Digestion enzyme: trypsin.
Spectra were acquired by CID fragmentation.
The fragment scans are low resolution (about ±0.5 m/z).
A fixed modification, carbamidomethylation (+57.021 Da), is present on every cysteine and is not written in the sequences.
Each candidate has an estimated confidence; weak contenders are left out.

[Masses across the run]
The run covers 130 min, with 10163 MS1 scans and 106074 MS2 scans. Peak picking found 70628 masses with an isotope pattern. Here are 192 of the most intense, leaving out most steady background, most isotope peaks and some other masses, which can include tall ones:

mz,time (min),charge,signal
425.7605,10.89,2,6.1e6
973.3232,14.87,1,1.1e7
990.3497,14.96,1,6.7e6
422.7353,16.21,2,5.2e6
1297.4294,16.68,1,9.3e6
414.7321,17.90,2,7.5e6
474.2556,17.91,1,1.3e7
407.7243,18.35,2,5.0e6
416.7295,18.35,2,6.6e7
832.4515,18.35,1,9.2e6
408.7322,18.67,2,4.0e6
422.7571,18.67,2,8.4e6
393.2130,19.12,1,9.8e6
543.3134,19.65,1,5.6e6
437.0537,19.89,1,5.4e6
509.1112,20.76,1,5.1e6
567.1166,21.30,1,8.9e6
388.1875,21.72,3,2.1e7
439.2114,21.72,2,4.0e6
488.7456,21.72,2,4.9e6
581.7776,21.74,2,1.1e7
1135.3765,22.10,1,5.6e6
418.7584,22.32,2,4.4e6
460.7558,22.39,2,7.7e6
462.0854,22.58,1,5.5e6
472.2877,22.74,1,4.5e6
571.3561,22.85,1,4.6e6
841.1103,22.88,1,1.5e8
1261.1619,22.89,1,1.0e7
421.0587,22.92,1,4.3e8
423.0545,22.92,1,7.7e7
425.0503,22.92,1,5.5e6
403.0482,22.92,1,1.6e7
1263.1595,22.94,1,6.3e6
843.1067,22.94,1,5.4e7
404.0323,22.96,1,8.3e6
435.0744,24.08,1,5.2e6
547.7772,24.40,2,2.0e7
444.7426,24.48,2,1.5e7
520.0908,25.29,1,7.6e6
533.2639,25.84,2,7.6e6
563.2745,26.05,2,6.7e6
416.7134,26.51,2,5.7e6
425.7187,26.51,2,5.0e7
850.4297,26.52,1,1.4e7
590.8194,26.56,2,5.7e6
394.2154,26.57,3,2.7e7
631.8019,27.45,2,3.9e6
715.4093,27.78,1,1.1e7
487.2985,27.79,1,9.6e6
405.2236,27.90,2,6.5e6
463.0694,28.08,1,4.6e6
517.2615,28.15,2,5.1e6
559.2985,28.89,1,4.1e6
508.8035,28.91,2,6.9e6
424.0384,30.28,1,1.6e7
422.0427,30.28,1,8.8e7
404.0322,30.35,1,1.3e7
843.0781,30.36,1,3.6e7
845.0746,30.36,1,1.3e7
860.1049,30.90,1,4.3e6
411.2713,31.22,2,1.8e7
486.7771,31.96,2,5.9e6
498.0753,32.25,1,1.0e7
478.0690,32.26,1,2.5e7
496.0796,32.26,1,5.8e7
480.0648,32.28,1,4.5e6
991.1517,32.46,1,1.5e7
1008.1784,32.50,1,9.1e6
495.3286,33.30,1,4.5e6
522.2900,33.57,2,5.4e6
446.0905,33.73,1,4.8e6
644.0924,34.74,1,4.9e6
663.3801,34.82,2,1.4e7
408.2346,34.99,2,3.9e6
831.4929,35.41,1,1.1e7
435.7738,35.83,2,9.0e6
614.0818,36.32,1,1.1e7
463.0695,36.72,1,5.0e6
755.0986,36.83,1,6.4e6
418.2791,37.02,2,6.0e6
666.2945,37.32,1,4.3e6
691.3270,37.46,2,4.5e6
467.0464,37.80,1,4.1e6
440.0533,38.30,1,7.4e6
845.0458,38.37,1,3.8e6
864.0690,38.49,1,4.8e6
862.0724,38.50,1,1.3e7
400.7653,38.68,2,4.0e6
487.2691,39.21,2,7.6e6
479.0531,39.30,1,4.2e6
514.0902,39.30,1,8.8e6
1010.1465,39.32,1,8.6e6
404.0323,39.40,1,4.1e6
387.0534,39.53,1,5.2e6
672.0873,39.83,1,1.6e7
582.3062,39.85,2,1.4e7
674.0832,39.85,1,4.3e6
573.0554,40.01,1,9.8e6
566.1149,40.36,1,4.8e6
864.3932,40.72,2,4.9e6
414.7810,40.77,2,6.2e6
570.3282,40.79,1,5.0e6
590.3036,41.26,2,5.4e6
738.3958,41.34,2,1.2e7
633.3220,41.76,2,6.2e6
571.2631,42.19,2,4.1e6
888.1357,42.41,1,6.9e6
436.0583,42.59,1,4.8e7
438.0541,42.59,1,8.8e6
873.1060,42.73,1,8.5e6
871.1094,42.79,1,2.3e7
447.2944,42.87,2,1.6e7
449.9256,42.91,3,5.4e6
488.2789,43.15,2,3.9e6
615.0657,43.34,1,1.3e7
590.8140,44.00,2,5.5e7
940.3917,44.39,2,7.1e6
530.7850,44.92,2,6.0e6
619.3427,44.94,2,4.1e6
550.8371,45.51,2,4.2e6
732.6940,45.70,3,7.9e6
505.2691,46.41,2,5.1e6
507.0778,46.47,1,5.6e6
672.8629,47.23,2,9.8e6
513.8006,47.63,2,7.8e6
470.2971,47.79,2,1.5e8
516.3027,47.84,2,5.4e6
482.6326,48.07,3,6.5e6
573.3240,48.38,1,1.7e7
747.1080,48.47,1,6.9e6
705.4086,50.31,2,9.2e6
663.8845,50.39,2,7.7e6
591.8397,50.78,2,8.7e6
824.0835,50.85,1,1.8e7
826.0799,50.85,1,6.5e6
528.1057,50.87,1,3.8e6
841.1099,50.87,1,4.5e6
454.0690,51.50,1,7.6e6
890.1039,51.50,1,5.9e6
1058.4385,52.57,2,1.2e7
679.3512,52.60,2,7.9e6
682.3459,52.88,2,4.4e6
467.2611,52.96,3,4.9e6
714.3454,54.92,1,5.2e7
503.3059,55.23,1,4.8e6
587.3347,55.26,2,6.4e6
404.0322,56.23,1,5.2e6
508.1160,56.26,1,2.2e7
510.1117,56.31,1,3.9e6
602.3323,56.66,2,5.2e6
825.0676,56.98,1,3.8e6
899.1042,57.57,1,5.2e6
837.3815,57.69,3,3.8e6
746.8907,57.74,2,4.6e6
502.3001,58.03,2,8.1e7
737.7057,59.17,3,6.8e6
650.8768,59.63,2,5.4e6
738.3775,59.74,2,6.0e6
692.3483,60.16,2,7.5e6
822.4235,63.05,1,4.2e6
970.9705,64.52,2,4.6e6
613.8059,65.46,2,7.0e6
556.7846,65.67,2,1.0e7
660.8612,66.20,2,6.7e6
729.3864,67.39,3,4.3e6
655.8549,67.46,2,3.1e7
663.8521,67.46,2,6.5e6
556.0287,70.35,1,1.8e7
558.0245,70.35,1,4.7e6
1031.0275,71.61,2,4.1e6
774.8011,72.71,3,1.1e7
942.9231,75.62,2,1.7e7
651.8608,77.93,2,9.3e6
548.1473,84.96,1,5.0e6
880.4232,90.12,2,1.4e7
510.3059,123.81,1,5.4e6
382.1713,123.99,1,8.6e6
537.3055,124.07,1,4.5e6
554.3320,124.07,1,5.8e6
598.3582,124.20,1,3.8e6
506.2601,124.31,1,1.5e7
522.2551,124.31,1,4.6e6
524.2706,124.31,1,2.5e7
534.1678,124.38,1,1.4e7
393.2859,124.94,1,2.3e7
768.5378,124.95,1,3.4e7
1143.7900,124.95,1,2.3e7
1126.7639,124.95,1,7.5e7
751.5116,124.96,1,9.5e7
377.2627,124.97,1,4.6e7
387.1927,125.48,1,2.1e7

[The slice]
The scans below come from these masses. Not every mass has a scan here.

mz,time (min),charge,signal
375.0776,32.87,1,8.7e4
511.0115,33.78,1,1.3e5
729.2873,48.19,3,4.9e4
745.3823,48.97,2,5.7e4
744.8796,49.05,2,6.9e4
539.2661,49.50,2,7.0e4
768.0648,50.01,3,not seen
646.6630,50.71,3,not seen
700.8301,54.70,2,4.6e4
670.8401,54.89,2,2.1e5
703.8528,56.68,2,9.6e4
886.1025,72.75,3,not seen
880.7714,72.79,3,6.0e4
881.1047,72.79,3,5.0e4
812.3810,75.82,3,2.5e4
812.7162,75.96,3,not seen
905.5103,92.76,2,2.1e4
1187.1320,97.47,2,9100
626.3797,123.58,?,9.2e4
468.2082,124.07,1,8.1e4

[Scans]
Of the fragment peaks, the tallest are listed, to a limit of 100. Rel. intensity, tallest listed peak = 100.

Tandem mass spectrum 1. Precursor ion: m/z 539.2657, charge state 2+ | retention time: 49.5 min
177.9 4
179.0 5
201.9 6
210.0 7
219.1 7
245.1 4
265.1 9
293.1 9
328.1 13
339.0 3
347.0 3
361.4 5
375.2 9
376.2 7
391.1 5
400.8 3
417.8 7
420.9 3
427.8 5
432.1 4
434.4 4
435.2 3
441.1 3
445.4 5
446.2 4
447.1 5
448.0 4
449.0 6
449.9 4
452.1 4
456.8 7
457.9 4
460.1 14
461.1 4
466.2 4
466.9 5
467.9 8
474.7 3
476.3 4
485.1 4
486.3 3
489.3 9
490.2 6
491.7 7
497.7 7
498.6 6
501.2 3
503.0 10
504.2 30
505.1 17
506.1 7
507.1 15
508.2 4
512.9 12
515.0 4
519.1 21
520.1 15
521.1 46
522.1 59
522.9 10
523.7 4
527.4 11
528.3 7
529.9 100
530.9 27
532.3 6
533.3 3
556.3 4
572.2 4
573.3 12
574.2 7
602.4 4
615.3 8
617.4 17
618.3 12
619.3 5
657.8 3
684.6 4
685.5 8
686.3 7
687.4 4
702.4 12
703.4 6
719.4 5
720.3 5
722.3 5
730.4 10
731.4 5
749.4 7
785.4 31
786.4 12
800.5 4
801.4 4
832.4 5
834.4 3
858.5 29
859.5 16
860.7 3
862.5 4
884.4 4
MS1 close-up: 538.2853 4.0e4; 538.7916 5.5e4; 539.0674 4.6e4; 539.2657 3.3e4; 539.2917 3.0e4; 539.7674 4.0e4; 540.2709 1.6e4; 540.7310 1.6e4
What each peak is:
y3: 347.0
y4: 460.1
y5: 573.3
y6: 702.4
y5-NH3: 556.3
precursor-H2O++: 529.9
y4 isotope: 461.1
y6 isotope: 703.4
Ranked matches:
#1 (+42.01)-M(+15.99)SVEILDGR (tentative)
#2 SMQEVQLDK (speculative)

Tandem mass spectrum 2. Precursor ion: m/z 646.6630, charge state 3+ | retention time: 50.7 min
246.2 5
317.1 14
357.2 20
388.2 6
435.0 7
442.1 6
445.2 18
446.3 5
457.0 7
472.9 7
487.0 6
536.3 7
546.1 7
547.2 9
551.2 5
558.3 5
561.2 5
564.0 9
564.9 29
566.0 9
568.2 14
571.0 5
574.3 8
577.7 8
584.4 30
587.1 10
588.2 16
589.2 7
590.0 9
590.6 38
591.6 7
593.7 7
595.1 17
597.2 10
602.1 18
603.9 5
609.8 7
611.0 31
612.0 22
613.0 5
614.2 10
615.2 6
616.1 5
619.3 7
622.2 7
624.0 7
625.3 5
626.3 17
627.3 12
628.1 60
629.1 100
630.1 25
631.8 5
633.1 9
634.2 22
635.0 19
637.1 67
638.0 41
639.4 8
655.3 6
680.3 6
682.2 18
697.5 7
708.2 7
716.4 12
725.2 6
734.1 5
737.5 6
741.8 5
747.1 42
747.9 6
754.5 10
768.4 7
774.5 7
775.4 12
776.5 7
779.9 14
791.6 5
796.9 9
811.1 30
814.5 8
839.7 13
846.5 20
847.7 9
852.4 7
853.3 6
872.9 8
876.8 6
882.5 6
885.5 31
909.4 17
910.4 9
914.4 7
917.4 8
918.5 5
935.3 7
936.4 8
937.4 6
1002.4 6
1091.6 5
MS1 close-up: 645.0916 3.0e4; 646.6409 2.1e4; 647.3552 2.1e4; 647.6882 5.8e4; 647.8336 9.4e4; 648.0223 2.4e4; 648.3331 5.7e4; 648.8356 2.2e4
What each peak is:
y2: 246.2
y3: 317.1
y4: 388.2
y5: 445.2
y6: 574.3
y8: 716.4
y13++: 595.1
y18+++: 584.4
b5: 536.3
b12++: 611.0
b14++: 682.2
b15++: 747.1
b16++: 775.4
b17++: 811.1
b18++: 846.5
y5 isotope: 446.3
Ranked matches:
#1 EGHLVVIDEGTAAAEGAAAR with an M+1 precursor (firm)

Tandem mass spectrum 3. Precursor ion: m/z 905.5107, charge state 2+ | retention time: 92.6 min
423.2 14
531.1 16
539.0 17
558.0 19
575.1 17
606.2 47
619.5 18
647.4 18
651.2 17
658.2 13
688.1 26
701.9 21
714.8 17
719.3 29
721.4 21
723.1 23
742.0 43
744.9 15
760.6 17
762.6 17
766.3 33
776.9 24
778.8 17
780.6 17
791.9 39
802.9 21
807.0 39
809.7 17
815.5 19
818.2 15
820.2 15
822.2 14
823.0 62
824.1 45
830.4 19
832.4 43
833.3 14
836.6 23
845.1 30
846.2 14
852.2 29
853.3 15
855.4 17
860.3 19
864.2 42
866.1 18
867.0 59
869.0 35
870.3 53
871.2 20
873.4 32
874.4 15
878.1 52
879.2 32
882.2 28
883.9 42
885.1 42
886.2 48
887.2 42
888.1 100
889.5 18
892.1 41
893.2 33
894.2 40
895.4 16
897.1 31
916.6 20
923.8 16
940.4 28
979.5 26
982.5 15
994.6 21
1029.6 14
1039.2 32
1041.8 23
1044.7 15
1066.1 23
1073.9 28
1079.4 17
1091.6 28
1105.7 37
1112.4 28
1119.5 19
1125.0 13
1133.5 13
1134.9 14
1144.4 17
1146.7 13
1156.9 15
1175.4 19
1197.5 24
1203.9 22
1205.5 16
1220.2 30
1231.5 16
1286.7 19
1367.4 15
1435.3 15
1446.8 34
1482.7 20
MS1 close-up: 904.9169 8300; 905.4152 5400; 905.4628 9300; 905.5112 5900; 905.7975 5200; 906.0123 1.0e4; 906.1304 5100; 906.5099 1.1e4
What each peak is:
y5: 606.2
y6: 719.3
y7: 832.4
y9: 1044.7
y13: 1482.7
y13++: 742.0
b7: 766.3
b10: 1091.6
b13: 1446.8
y7 isotope: 833.3
Ranked matches:
#1 LDVPIDLVLLLNQCGK (good)

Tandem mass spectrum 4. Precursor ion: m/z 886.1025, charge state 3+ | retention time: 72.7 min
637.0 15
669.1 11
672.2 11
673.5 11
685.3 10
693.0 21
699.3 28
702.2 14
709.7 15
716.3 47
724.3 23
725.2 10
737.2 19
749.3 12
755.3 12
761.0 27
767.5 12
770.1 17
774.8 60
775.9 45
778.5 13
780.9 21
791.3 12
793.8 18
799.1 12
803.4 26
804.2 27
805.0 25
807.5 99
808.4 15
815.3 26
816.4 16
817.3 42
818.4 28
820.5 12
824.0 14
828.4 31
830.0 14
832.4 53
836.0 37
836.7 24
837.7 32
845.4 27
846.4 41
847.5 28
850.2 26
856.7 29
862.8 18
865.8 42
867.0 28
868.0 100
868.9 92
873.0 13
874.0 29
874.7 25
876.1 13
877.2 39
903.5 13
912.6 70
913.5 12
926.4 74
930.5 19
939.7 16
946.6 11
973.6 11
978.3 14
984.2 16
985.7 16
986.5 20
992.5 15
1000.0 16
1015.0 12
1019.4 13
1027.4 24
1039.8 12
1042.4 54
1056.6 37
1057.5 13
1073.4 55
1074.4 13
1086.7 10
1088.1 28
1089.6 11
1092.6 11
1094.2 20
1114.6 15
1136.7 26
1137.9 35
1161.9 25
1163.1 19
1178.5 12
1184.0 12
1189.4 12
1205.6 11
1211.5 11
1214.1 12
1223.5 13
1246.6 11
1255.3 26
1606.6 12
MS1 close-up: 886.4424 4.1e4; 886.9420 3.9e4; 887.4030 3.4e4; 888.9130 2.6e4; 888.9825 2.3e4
What each peak is:
y8: 817.3
y9: 930.5
y16++: 807.5
y18++: 912.6
b7: 685.3
b8: 832.4
b10: 1042.4
b25++: 1255.3
b8-NH3: 815.3
b12-H2O: 1178.5
b8-NH3 isotope: 816.4
y8 isotope: 818.4
Ranked matches:
#1 SAGQNQVM(+15.99)PLPGLGDEDLGNSIVEAK with an M+1 precursor (tentative)

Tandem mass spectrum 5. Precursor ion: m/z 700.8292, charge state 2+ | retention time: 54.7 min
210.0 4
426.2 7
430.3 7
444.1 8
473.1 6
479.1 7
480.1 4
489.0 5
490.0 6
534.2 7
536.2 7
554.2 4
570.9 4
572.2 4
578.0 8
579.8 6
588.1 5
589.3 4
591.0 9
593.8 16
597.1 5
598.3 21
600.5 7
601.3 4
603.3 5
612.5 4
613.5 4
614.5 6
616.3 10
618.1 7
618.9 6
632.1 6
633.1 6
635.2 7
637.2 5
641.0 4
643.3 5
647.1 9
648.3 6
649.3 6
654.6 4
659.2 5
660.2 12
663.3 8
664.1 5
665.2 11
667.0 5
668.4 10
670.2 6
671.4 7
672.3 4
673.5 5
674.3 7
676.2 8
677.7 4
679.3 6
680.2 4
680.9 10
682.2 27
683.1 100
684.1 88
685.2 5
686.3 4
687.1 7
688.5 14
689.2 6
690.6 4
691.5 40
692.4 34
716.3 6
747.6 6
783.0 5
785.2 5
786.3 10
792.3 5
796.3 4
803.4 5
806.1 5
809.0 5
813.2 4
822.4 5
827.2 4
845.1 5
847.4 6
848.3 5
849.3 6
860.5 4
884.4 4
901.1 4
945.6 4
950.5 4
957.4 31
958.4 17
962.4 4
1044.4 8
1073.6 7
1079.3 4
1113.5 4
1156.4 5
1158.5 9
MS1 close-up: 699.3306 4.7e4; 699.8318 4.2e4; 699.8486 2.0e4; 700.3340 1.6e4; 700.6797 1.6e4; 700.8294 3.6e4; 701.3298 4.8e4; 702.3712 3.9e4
What each peak is:
y4: 598.3
y7: 957.4
y8: 1044.4
y9: 1158.5
b4: 444.1
b7: 803.4
y5-H2O: 679.3
b4-H2O: 426.2
b7-NH3: 786.3
precursor-H2O++: 691.5
y7 isotope: 958.4
Ranked matches:
#1 IENSPYVFEM(+15.99)R (firm)

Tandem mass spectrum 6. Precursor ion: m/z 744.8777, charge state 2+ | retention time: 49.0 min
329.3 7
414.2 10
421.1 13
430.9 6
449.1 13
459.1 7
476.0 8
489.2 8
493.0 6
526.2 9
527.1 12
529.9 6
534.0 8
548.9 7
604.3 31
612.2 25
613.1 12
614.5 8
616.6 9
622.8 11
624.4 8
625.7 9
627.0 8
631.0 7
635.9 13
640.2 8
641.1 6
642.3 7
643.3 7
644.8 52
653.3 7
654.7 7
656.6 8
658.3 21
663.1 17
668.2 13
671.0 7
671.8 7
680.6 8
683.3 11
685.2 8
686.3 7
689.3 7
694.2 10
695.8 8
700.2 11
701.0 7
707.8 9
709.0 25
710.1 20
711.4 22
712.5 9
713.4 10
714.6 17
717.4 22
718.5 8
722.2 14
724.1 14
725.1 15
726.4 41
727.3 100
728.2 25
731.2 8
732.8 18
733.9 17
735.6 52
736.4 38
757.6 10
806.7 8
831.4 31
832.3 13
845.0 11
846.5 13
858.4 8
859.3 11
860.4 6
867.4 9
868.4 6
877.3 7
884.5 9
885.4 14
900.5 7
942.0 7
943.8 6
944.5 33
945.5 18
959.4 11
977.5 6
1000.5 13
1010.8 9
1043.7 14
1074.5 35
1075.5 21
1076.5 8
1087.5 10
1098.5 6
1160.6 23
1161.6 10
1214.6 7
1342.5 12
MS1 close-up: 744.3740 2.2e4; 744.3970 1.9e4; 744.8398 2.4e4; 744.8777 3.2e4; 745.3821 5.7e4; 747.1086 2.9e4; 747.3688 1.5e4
What each peak is:
y4: 489.2
y5: 604.3
y6: 717.4
y7: 831.4
y8: 944.5
y10: 1160.6
y11++: 644.8
b3: 329.3
b6: 658.3
b8: 885.4
b9: 1000.5
b11: 1214.6
b12: 1342.5
b8-H2O: 867.4
b10-NH3: 1098.5
a10: 1087.5
precursor-H2O++: 735.6
y6 isotope: 718.5
y7 isotope: 832.3
y8 isotope: 945.5
y10 isotope: 1161.6
Ranked matches:
#1 SIQSEINIDDVQK (firm)

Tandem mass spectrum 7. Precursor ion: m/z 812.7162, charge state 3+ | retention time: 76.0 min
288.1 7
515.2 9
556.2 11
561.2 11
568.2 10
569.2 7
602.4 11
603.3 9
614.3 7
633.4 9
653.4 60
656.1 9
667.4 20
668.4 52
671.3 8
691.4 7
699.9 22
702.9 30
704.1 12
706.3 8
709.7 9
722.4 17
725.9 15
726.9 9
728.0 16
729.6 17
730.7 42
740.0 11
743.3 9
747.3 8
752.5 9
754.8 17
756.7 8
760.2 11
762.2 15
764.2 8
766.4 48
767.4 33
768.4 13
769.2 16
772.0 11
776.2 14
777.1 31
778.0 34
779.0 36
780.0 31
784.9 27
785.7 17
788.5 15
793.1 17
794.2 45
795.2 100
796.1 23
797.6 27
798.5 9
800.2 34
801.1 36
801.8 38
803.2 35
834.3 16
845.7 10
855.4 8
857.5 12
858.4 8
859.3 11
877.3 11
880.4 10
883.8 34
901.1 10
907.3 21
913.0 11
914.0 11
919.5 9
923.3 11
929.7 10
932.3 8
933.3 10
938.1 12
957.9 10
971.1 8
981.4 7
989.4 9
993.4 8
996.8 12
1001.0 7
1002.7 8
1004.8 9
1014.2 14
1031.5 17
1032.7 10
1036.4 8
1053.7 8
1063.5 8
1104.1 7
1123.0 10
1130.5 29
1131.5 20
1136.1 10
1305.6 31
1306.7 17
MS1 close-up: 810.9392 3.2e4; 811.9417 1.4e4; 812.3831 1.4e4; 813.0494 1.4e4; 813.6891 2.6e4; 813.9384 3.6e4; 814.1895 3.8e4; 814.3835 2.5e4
What each peak is:
y6: 561.2
y8: 834.3
y9: 981.4
y12: 1305.6
y12++: 653.4
y13++: 702.9
y14++: 752.5
b9: 932.3
b10: 1031.5
b11: 1130.5
b12++: 614.3
b13++: 671.3
b14++: 728.0
b15++: 801.8
b17++: 938.1
b7-H2O or y14-H2O++: 743.3
b11 isotope: 1131.5
y12 isotope: 1306.7
Ranked matches:
#1 MQVTDADGNVVPNLFCIGDANGK with an M+1 precursor (good)

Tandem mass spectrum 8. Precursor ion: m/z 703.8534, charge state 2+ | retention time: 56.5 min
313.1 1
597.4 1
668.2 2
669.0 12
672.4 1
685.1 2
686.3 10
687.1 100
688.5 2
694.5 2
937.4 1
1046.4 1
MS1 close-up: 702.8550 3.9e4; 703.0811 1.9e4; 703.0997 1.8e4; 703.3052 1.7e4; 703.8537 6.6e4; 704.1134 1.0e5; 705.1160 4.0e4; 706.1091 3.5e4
What each peak is:
b9: 937.4
Ranked matches:
#1 AFAACDVSDPLLK (good)

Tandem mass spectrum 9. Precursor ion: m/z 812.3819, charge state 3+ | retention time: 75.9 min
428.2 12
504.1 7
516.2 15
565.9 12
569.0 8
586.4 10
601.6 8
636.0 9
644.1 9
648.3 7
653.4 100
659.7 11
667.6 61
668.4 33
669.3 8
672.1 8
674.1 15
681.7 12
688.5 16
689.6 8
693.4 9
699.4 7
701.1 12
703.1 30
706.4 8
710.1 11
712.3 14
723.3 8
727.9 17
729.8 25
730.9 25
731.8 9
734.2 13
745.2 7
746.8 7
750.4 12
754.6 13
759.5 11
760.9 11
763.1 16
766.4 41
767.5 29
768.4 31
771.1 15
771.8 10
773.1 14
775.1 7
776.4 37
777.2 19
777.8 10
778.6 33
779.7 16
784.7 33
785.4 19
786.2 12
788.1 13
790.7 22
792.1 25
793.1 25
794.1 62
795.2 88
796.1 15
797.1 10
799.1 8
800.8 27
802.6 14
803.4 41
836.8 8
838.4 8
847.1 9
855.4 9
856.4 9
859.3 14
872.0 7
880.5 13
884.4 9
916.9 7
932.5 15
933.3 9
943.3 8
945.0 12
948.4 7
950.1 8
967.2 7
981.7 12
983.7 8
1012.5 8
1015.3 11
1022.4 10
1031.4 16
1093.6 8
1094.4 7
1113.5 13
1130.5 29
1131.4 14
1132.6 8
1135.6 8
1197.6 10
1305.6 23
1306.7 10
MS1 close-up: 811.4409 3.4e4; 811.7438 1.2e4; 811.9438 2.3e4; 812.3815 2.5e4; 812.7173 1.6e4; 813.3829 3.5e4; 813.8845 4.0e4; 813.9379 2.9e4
What each peak is:
y5: 504.1
y12: 1305.6
y12++: 653.4
y13++: 703.1
b9: 932.5
b10: 1031.4
b11: 1130.5
b11++: 565.9
b14++: 727.9
b9 isotope: 933.3
b11 isotope: 1131.4
y12 isotope: 1306.7
Ranked matches:
#1 MQVTDADGNVVPNLFCIGDANGK (good)

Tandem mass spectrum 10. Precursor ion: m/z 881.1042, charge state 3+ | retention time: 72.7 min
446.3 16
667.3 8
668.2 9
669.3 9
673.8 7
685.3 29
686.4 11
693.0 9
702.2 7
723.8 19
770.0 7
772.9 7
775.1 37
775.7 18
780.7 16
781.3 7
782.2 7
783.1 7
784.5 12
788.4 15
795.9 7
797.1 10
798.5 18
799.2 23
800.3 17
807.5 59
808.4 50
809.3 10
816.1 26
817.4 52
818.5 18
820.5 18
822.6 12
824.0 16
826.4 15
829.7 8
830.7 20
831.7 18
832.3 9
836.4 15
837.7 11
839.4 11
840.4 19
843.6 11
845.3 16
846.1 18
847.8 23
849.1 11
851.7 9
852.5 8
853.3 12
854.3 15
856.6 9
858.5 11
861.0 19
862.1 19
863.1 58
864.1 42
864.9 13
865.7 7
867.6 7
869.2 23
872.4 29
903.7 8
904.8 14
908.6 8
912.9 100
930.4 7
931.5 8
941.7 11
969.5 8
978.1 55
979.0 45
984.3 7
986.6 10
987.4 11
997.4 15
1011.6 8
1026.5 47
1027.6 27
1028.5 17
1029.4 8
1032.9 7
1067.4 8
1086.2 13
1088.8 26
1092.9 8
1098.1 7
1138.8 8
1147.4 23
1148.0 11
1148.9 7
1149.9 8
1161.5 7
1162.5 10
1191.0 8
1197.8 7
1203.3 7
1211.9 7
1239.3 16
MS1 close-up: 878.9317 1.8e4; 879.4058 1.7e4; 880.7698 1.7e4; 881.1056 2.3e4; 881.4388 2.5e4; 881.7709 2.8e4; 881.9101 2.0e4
What each peak is:
y4: 446.3
y8: 817.4
y9: 930.4
y13++: 673.8
y16++: 807.5
y18++: 912.9
y19++: 978.1
b7: 685.3
b10: 1026.5
b20++: 997.4
b23++: 1147.4
b7-NH3: 668.2
b19-H2O++: 931.5
b7 isotope: 686.4
y8 isotope: 818.5
Ranked matches:
#1 SAGQNQVMPLPGLGDEDLGNSIVEAK with an M+2 precursor (good)

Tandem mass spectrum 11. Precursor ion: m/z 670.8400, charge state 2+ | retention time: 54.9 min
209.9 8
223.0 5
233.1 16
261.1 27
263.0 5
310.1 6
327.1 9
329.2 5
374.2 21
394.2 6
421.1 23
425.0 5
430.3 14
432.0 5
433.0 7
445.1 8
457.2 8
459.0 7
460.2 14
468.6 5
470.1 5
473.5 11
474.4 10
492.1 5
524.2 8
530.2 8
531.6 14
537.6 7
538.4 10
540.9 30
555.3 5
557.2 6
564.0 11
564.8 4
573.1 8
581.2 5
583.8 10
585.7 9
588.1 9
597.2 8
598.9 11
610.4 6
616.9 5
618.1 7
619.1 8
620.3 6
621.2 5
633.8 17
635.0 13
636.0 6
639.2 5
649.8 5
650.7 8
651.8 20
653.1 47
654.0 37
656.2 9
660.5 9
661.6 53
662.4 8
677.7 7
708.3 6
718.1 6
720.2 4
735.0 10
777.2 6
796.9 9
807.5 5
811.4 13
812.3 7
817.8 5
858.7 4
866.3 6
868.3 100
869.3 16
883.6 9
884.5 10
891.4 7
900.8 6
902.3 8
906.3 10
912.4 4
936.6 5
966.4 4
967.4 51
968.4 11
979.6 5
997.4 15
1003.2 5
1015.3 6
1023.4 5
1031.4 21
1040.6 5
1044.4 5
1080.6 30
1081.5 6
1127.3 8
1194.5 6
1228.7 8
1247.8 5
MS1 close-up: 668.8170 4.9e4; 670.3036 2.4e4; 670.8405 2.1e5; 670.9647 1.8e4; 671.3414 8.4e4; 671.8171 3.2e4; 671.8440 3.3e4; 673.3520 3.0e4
What each peak is:
y2: 310.1
y6: 811.4
y7: 868.3
y8: 967.4
y9: 1080.6
y9++: 540.9
b2: 261.1
b3: 374.2
b9: 1031.4
b10: 1194.5
b8-H2O: 884.5
a2: 233.1
precursor-H2O++: 661.6
y6 isotope: 812.3
y7 isotope: 869.3
y8 isotope: 968.4
y9 isotope: 1081.5
Ranked matches:
#1 LFLVGDEQEYK (firm)

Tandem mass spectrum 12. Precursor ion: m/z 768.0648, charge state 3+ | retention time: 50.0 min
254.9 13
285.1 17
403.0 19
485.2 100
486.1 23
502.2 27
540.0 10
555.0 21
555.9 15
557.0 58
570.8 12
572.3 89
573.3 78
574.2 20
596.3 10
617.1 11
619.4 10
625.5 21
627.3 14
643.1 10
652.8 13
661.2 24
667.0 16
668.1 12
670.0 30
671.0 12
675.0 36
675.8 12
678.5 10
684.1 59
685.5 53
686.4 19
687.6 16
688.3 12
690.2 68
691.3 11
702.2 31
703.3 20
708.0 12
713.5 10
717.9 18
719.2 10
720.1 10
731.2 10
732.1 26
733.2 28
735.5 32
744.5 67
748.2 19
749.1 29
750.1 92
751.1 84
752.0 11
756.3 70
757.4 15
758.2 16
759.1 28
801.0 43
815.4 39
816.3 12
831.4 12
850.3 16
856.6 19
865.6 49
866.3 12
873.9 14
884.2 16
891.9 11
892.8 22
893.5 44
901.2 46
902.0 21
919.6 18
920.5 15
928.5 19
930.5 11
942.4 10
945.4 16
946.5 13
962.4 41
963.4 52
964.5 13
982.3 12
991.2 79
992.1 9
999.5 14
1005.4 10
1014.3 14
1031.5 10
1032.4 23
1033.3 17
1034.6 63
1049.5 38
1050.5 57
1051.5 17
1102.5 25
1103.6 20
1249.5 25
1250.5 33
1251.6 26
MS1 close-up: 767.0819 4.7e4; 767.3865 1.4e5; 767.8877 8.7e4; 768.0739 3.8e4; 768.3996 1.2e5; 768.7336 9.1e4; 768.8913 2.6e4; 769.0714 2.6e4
What each peak is:
y4: 502.2
y6: 702.2
y7: 815.4
y8: 928.5
y9: 999.5
y11++: 619.4
y17++: 942.4
y18++: 991.2
y19++: 1034.6
y19+++: 690.2
b14++: 744.5
b15++: 801.0
b16++: 865.6
b17++: 901.2
b19++: 1014.3
b14-H2O++: 735.5
y7 isotope: 816.3
Ranked matches:
#1 YASPVPVHVDHTAILEAPETR (firm)

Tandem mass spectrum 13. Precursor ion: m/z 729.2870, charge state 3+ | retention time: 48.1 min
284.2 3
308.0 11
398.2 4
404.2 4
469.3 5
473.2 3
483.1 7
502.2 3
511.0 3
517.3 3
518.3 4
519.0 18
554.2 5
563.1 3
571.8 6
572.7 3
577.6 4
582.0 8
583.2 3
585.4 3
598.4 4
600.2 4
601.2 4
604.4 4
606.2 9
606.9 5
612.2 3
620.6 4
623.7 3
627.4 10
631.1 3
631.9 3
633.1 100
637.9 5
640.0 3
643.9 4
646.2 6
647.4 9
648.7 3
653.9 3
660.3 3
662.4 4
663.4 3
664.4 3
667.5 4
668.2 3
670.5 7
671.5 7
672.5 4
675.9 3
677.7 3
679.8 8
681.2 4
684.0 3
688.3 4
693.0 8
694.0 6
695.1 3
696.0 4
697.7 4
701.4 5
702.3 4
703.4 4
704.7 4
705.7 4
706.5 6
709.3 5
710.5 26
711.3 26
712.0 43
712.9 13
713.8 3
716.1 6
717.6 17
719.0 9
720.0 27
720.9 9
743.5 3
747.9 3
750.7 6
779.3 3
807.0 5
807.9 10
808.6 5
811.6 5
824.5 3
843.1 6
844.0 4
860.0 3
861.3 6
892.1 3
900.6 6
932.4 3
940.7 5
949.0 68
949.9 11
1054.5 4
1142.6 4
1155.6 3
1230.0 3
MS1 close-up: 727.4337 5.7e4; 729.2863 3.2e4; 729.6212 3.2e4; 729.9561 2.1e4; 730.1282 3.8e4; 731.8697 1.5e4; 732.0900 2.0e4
What each peak is:
y5: 688.3
y10++: 606.2
y14++: 807.9
y17+++: 633.1
y17++ or b17++: 949.0
Ranked matches:
#1 ECPNADCGAGTFM(+15.99)ANHFDR (firm)

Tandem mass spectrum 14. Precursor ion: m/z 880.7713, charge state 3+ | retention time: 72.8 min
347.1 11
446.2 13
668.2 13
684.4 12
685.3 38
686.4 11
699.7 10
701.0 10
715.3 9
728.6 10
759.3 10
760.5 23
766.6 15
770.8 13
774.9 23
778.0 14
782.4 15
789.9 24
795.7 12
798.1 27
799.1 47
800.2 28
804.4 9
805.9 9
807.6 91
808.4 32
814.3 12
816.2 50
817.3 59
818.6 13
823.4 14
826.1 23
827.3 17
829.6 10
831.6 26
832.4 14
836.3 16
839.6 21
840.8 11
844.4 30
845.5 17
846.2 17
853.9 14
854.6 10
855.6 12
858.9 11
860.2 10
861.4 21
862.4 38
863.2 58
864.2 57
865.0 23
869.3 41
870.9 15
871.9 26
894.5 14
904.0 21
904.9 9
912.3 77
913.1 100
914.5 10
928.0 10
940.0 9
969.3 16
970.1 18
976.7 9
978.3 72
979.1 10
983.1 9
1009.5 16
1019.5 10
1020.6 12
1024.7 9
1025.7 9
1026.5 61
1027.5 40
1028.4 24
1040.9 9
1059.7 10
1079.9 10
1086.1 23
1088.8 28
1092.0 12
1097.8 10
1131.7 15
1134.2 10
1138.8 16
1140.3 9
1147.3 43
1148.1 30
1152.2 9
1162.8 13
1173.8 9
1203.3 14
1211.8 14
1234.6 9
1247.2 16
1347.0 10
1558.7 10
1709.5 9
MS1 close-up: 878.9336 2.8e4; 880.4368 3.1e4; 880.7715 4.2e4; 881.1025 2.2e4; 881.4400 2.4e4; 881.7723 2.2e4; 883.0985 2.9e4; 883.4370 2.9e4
What each peak is:
y3: 347.1
y4: 446.2
y8: 817.3
y16++: 807.6
y19++: 978.3
y21++: 1092.0
b7: 685.3
b8: 816.2
b10: 1026.5
b21++: 1040.9
b23++: 1147.3
b24++: 1211.8
b25++: 1247.2
b7-NH3: 668.2
b17++ or y17-NH3++: 855.6
y18++ or b18++: 912.3
b7 isotope: 686.4
Ranked matches:
#1 SAGQNQVMPLPGLGDEDLGNSIVEAK with an M+1 precursor (firm)

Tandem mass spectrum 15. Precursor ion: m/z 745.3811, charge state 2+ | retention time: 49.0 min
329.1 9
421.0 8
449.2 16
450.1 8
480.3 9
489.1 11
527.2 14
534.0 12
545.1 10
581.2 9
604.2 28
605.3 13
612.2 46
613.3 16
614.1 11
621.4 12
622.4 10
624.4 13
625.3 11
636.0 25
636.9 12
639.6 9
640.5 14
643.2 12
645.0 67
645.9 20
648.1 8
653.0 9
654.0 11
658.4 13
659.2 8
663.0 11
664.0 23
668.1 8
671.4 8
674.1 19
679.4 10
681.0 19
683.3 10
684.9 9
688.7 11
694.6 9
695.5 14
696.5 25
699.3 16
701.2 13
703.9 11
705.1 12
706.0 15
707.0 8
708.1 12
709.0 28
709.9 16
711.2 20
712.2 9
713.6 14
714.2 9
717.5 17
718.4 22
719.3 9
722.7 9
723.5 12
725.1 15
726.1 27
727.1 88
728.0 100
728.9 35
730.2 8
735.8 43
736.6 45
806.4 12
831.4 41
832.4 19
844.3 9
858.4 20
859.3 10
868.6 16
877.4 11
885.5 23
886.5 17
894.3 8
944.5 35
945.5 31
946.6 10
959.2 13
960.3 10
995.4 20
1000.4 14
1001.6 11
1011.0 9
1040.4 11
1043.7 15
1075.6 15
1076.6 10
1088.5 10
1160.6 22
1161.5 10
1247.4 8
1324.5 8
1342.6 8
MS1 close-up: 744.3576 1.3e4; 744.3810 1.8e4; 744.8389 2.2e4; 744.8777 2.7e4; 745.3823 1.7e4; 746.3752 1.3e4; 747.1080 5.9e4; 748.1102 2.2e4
What each peak is:
y5: 604.2
y7: 831.4
y8: 944.5
y10: 1160.6
y11++: 645.0
b3: 329.1
b5: 545.1
b6: 658.4
b8: 885.5
b9: 1000.4
b12: 1342.6
y6-H2O: 699.3
b5-H2O: 527.2
b12-H2O: 1324.5
precursor-H2O++: 735.8
y5 isotope: 605.3
y7 isotope: 832.4
b9 isotope: 1001.6
y10 isotope: 1161.5
Ranked matches:
#1 SIQSEINIDDVQK with an M+1 precursor (firm)

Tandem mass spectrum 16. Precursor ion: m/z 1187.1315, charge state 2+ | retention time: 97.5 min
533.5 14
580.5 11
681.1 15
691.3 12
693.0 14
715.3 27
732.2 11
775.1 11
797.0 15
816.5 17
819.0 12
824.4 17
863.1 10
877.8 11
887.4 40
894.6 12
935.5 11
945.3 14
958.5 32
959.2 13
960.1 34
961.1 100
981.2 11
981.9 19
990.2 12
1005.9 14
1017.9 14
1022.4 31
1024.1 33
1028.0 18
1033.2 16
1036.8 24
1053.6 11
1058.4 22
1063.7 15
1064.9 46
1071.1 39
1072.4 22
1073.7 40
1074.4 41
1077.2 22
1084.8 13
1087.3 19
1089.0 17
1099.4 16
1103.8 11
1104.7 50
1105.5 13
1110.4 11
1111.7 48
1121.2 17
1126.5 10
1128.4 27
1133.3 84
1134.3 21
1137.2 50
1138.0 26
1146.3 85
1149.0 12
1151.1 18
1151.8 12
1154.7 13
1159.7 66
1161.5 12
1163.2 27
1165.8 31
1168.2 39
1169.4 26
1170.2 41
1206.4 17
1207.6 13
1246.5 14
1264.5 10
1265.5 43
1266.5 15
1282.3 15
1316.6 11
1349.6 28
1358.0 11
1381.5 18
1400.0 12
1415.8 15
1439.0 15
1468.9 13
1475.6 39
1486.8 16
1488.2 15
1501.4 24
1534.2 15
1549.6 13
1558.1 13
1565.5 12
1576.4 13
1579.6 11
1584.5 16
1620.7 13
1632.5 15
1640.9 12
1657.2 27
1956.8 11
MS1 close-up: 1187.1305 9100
What each peak is:
y8: 715.3
y9: 816.5
y10: 887.4
y11: 958.5
y14: 1349.6
b8: 824.4
b13: 1415.8
b14: 1486.8
y12-H2O: 1053.6
b16-H2O: 1640.9
Ranked matches:
#1 LNPLVSSLSLYDIAATPGVAADVS (good)

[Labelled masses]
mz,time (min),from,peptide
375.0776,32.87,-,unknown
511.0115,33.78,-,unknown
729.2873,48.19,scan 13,ECPNADCGAGTFM(+15.99)ANHFDR
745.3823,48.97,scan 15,SIQSEINIDDVQK with an M+1 precursor
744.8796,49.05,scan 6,SIQSEINIDDVQK
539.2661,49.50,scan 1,(+42.01)-M(+15.99)SVEILDGR (only a guess)
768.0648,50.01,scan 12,YASPVPVHVDHTAILEAPETR
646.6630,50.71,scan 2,EGHLVVIDEGTAAAEGAAAR with an M+1 precursor
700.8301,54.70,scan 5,IENSPYVFEM(+15.99)R
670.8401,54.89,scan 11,LFLVGDEQEYK
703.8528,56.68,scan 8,AFAACDVSDPLLK
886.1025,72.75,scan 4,SAGQNQVM(+15.99)PLPGLGDEDLGNSIVEAK with an M+1 precursor (uncertain)
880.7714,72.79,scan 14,SAGQNQVMPLPGLGDEDLGNSIVEAK with an M+1 precursor
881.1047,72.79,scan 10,SAGQNQVMPLPGLGDEDLGNSIVEAK with an M+2 precursor
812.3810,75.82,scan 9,MQVTDADGNVVPNLFCIGDANGK
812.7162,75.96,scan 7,MQVTDADGNVVPNLFCIGDANGK with an M+1 precursor
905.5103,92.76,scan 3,LDVPIDLVLLLNQCGK
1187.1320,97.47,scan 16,LNPLVSSLSLYDIAATPGVAADVS
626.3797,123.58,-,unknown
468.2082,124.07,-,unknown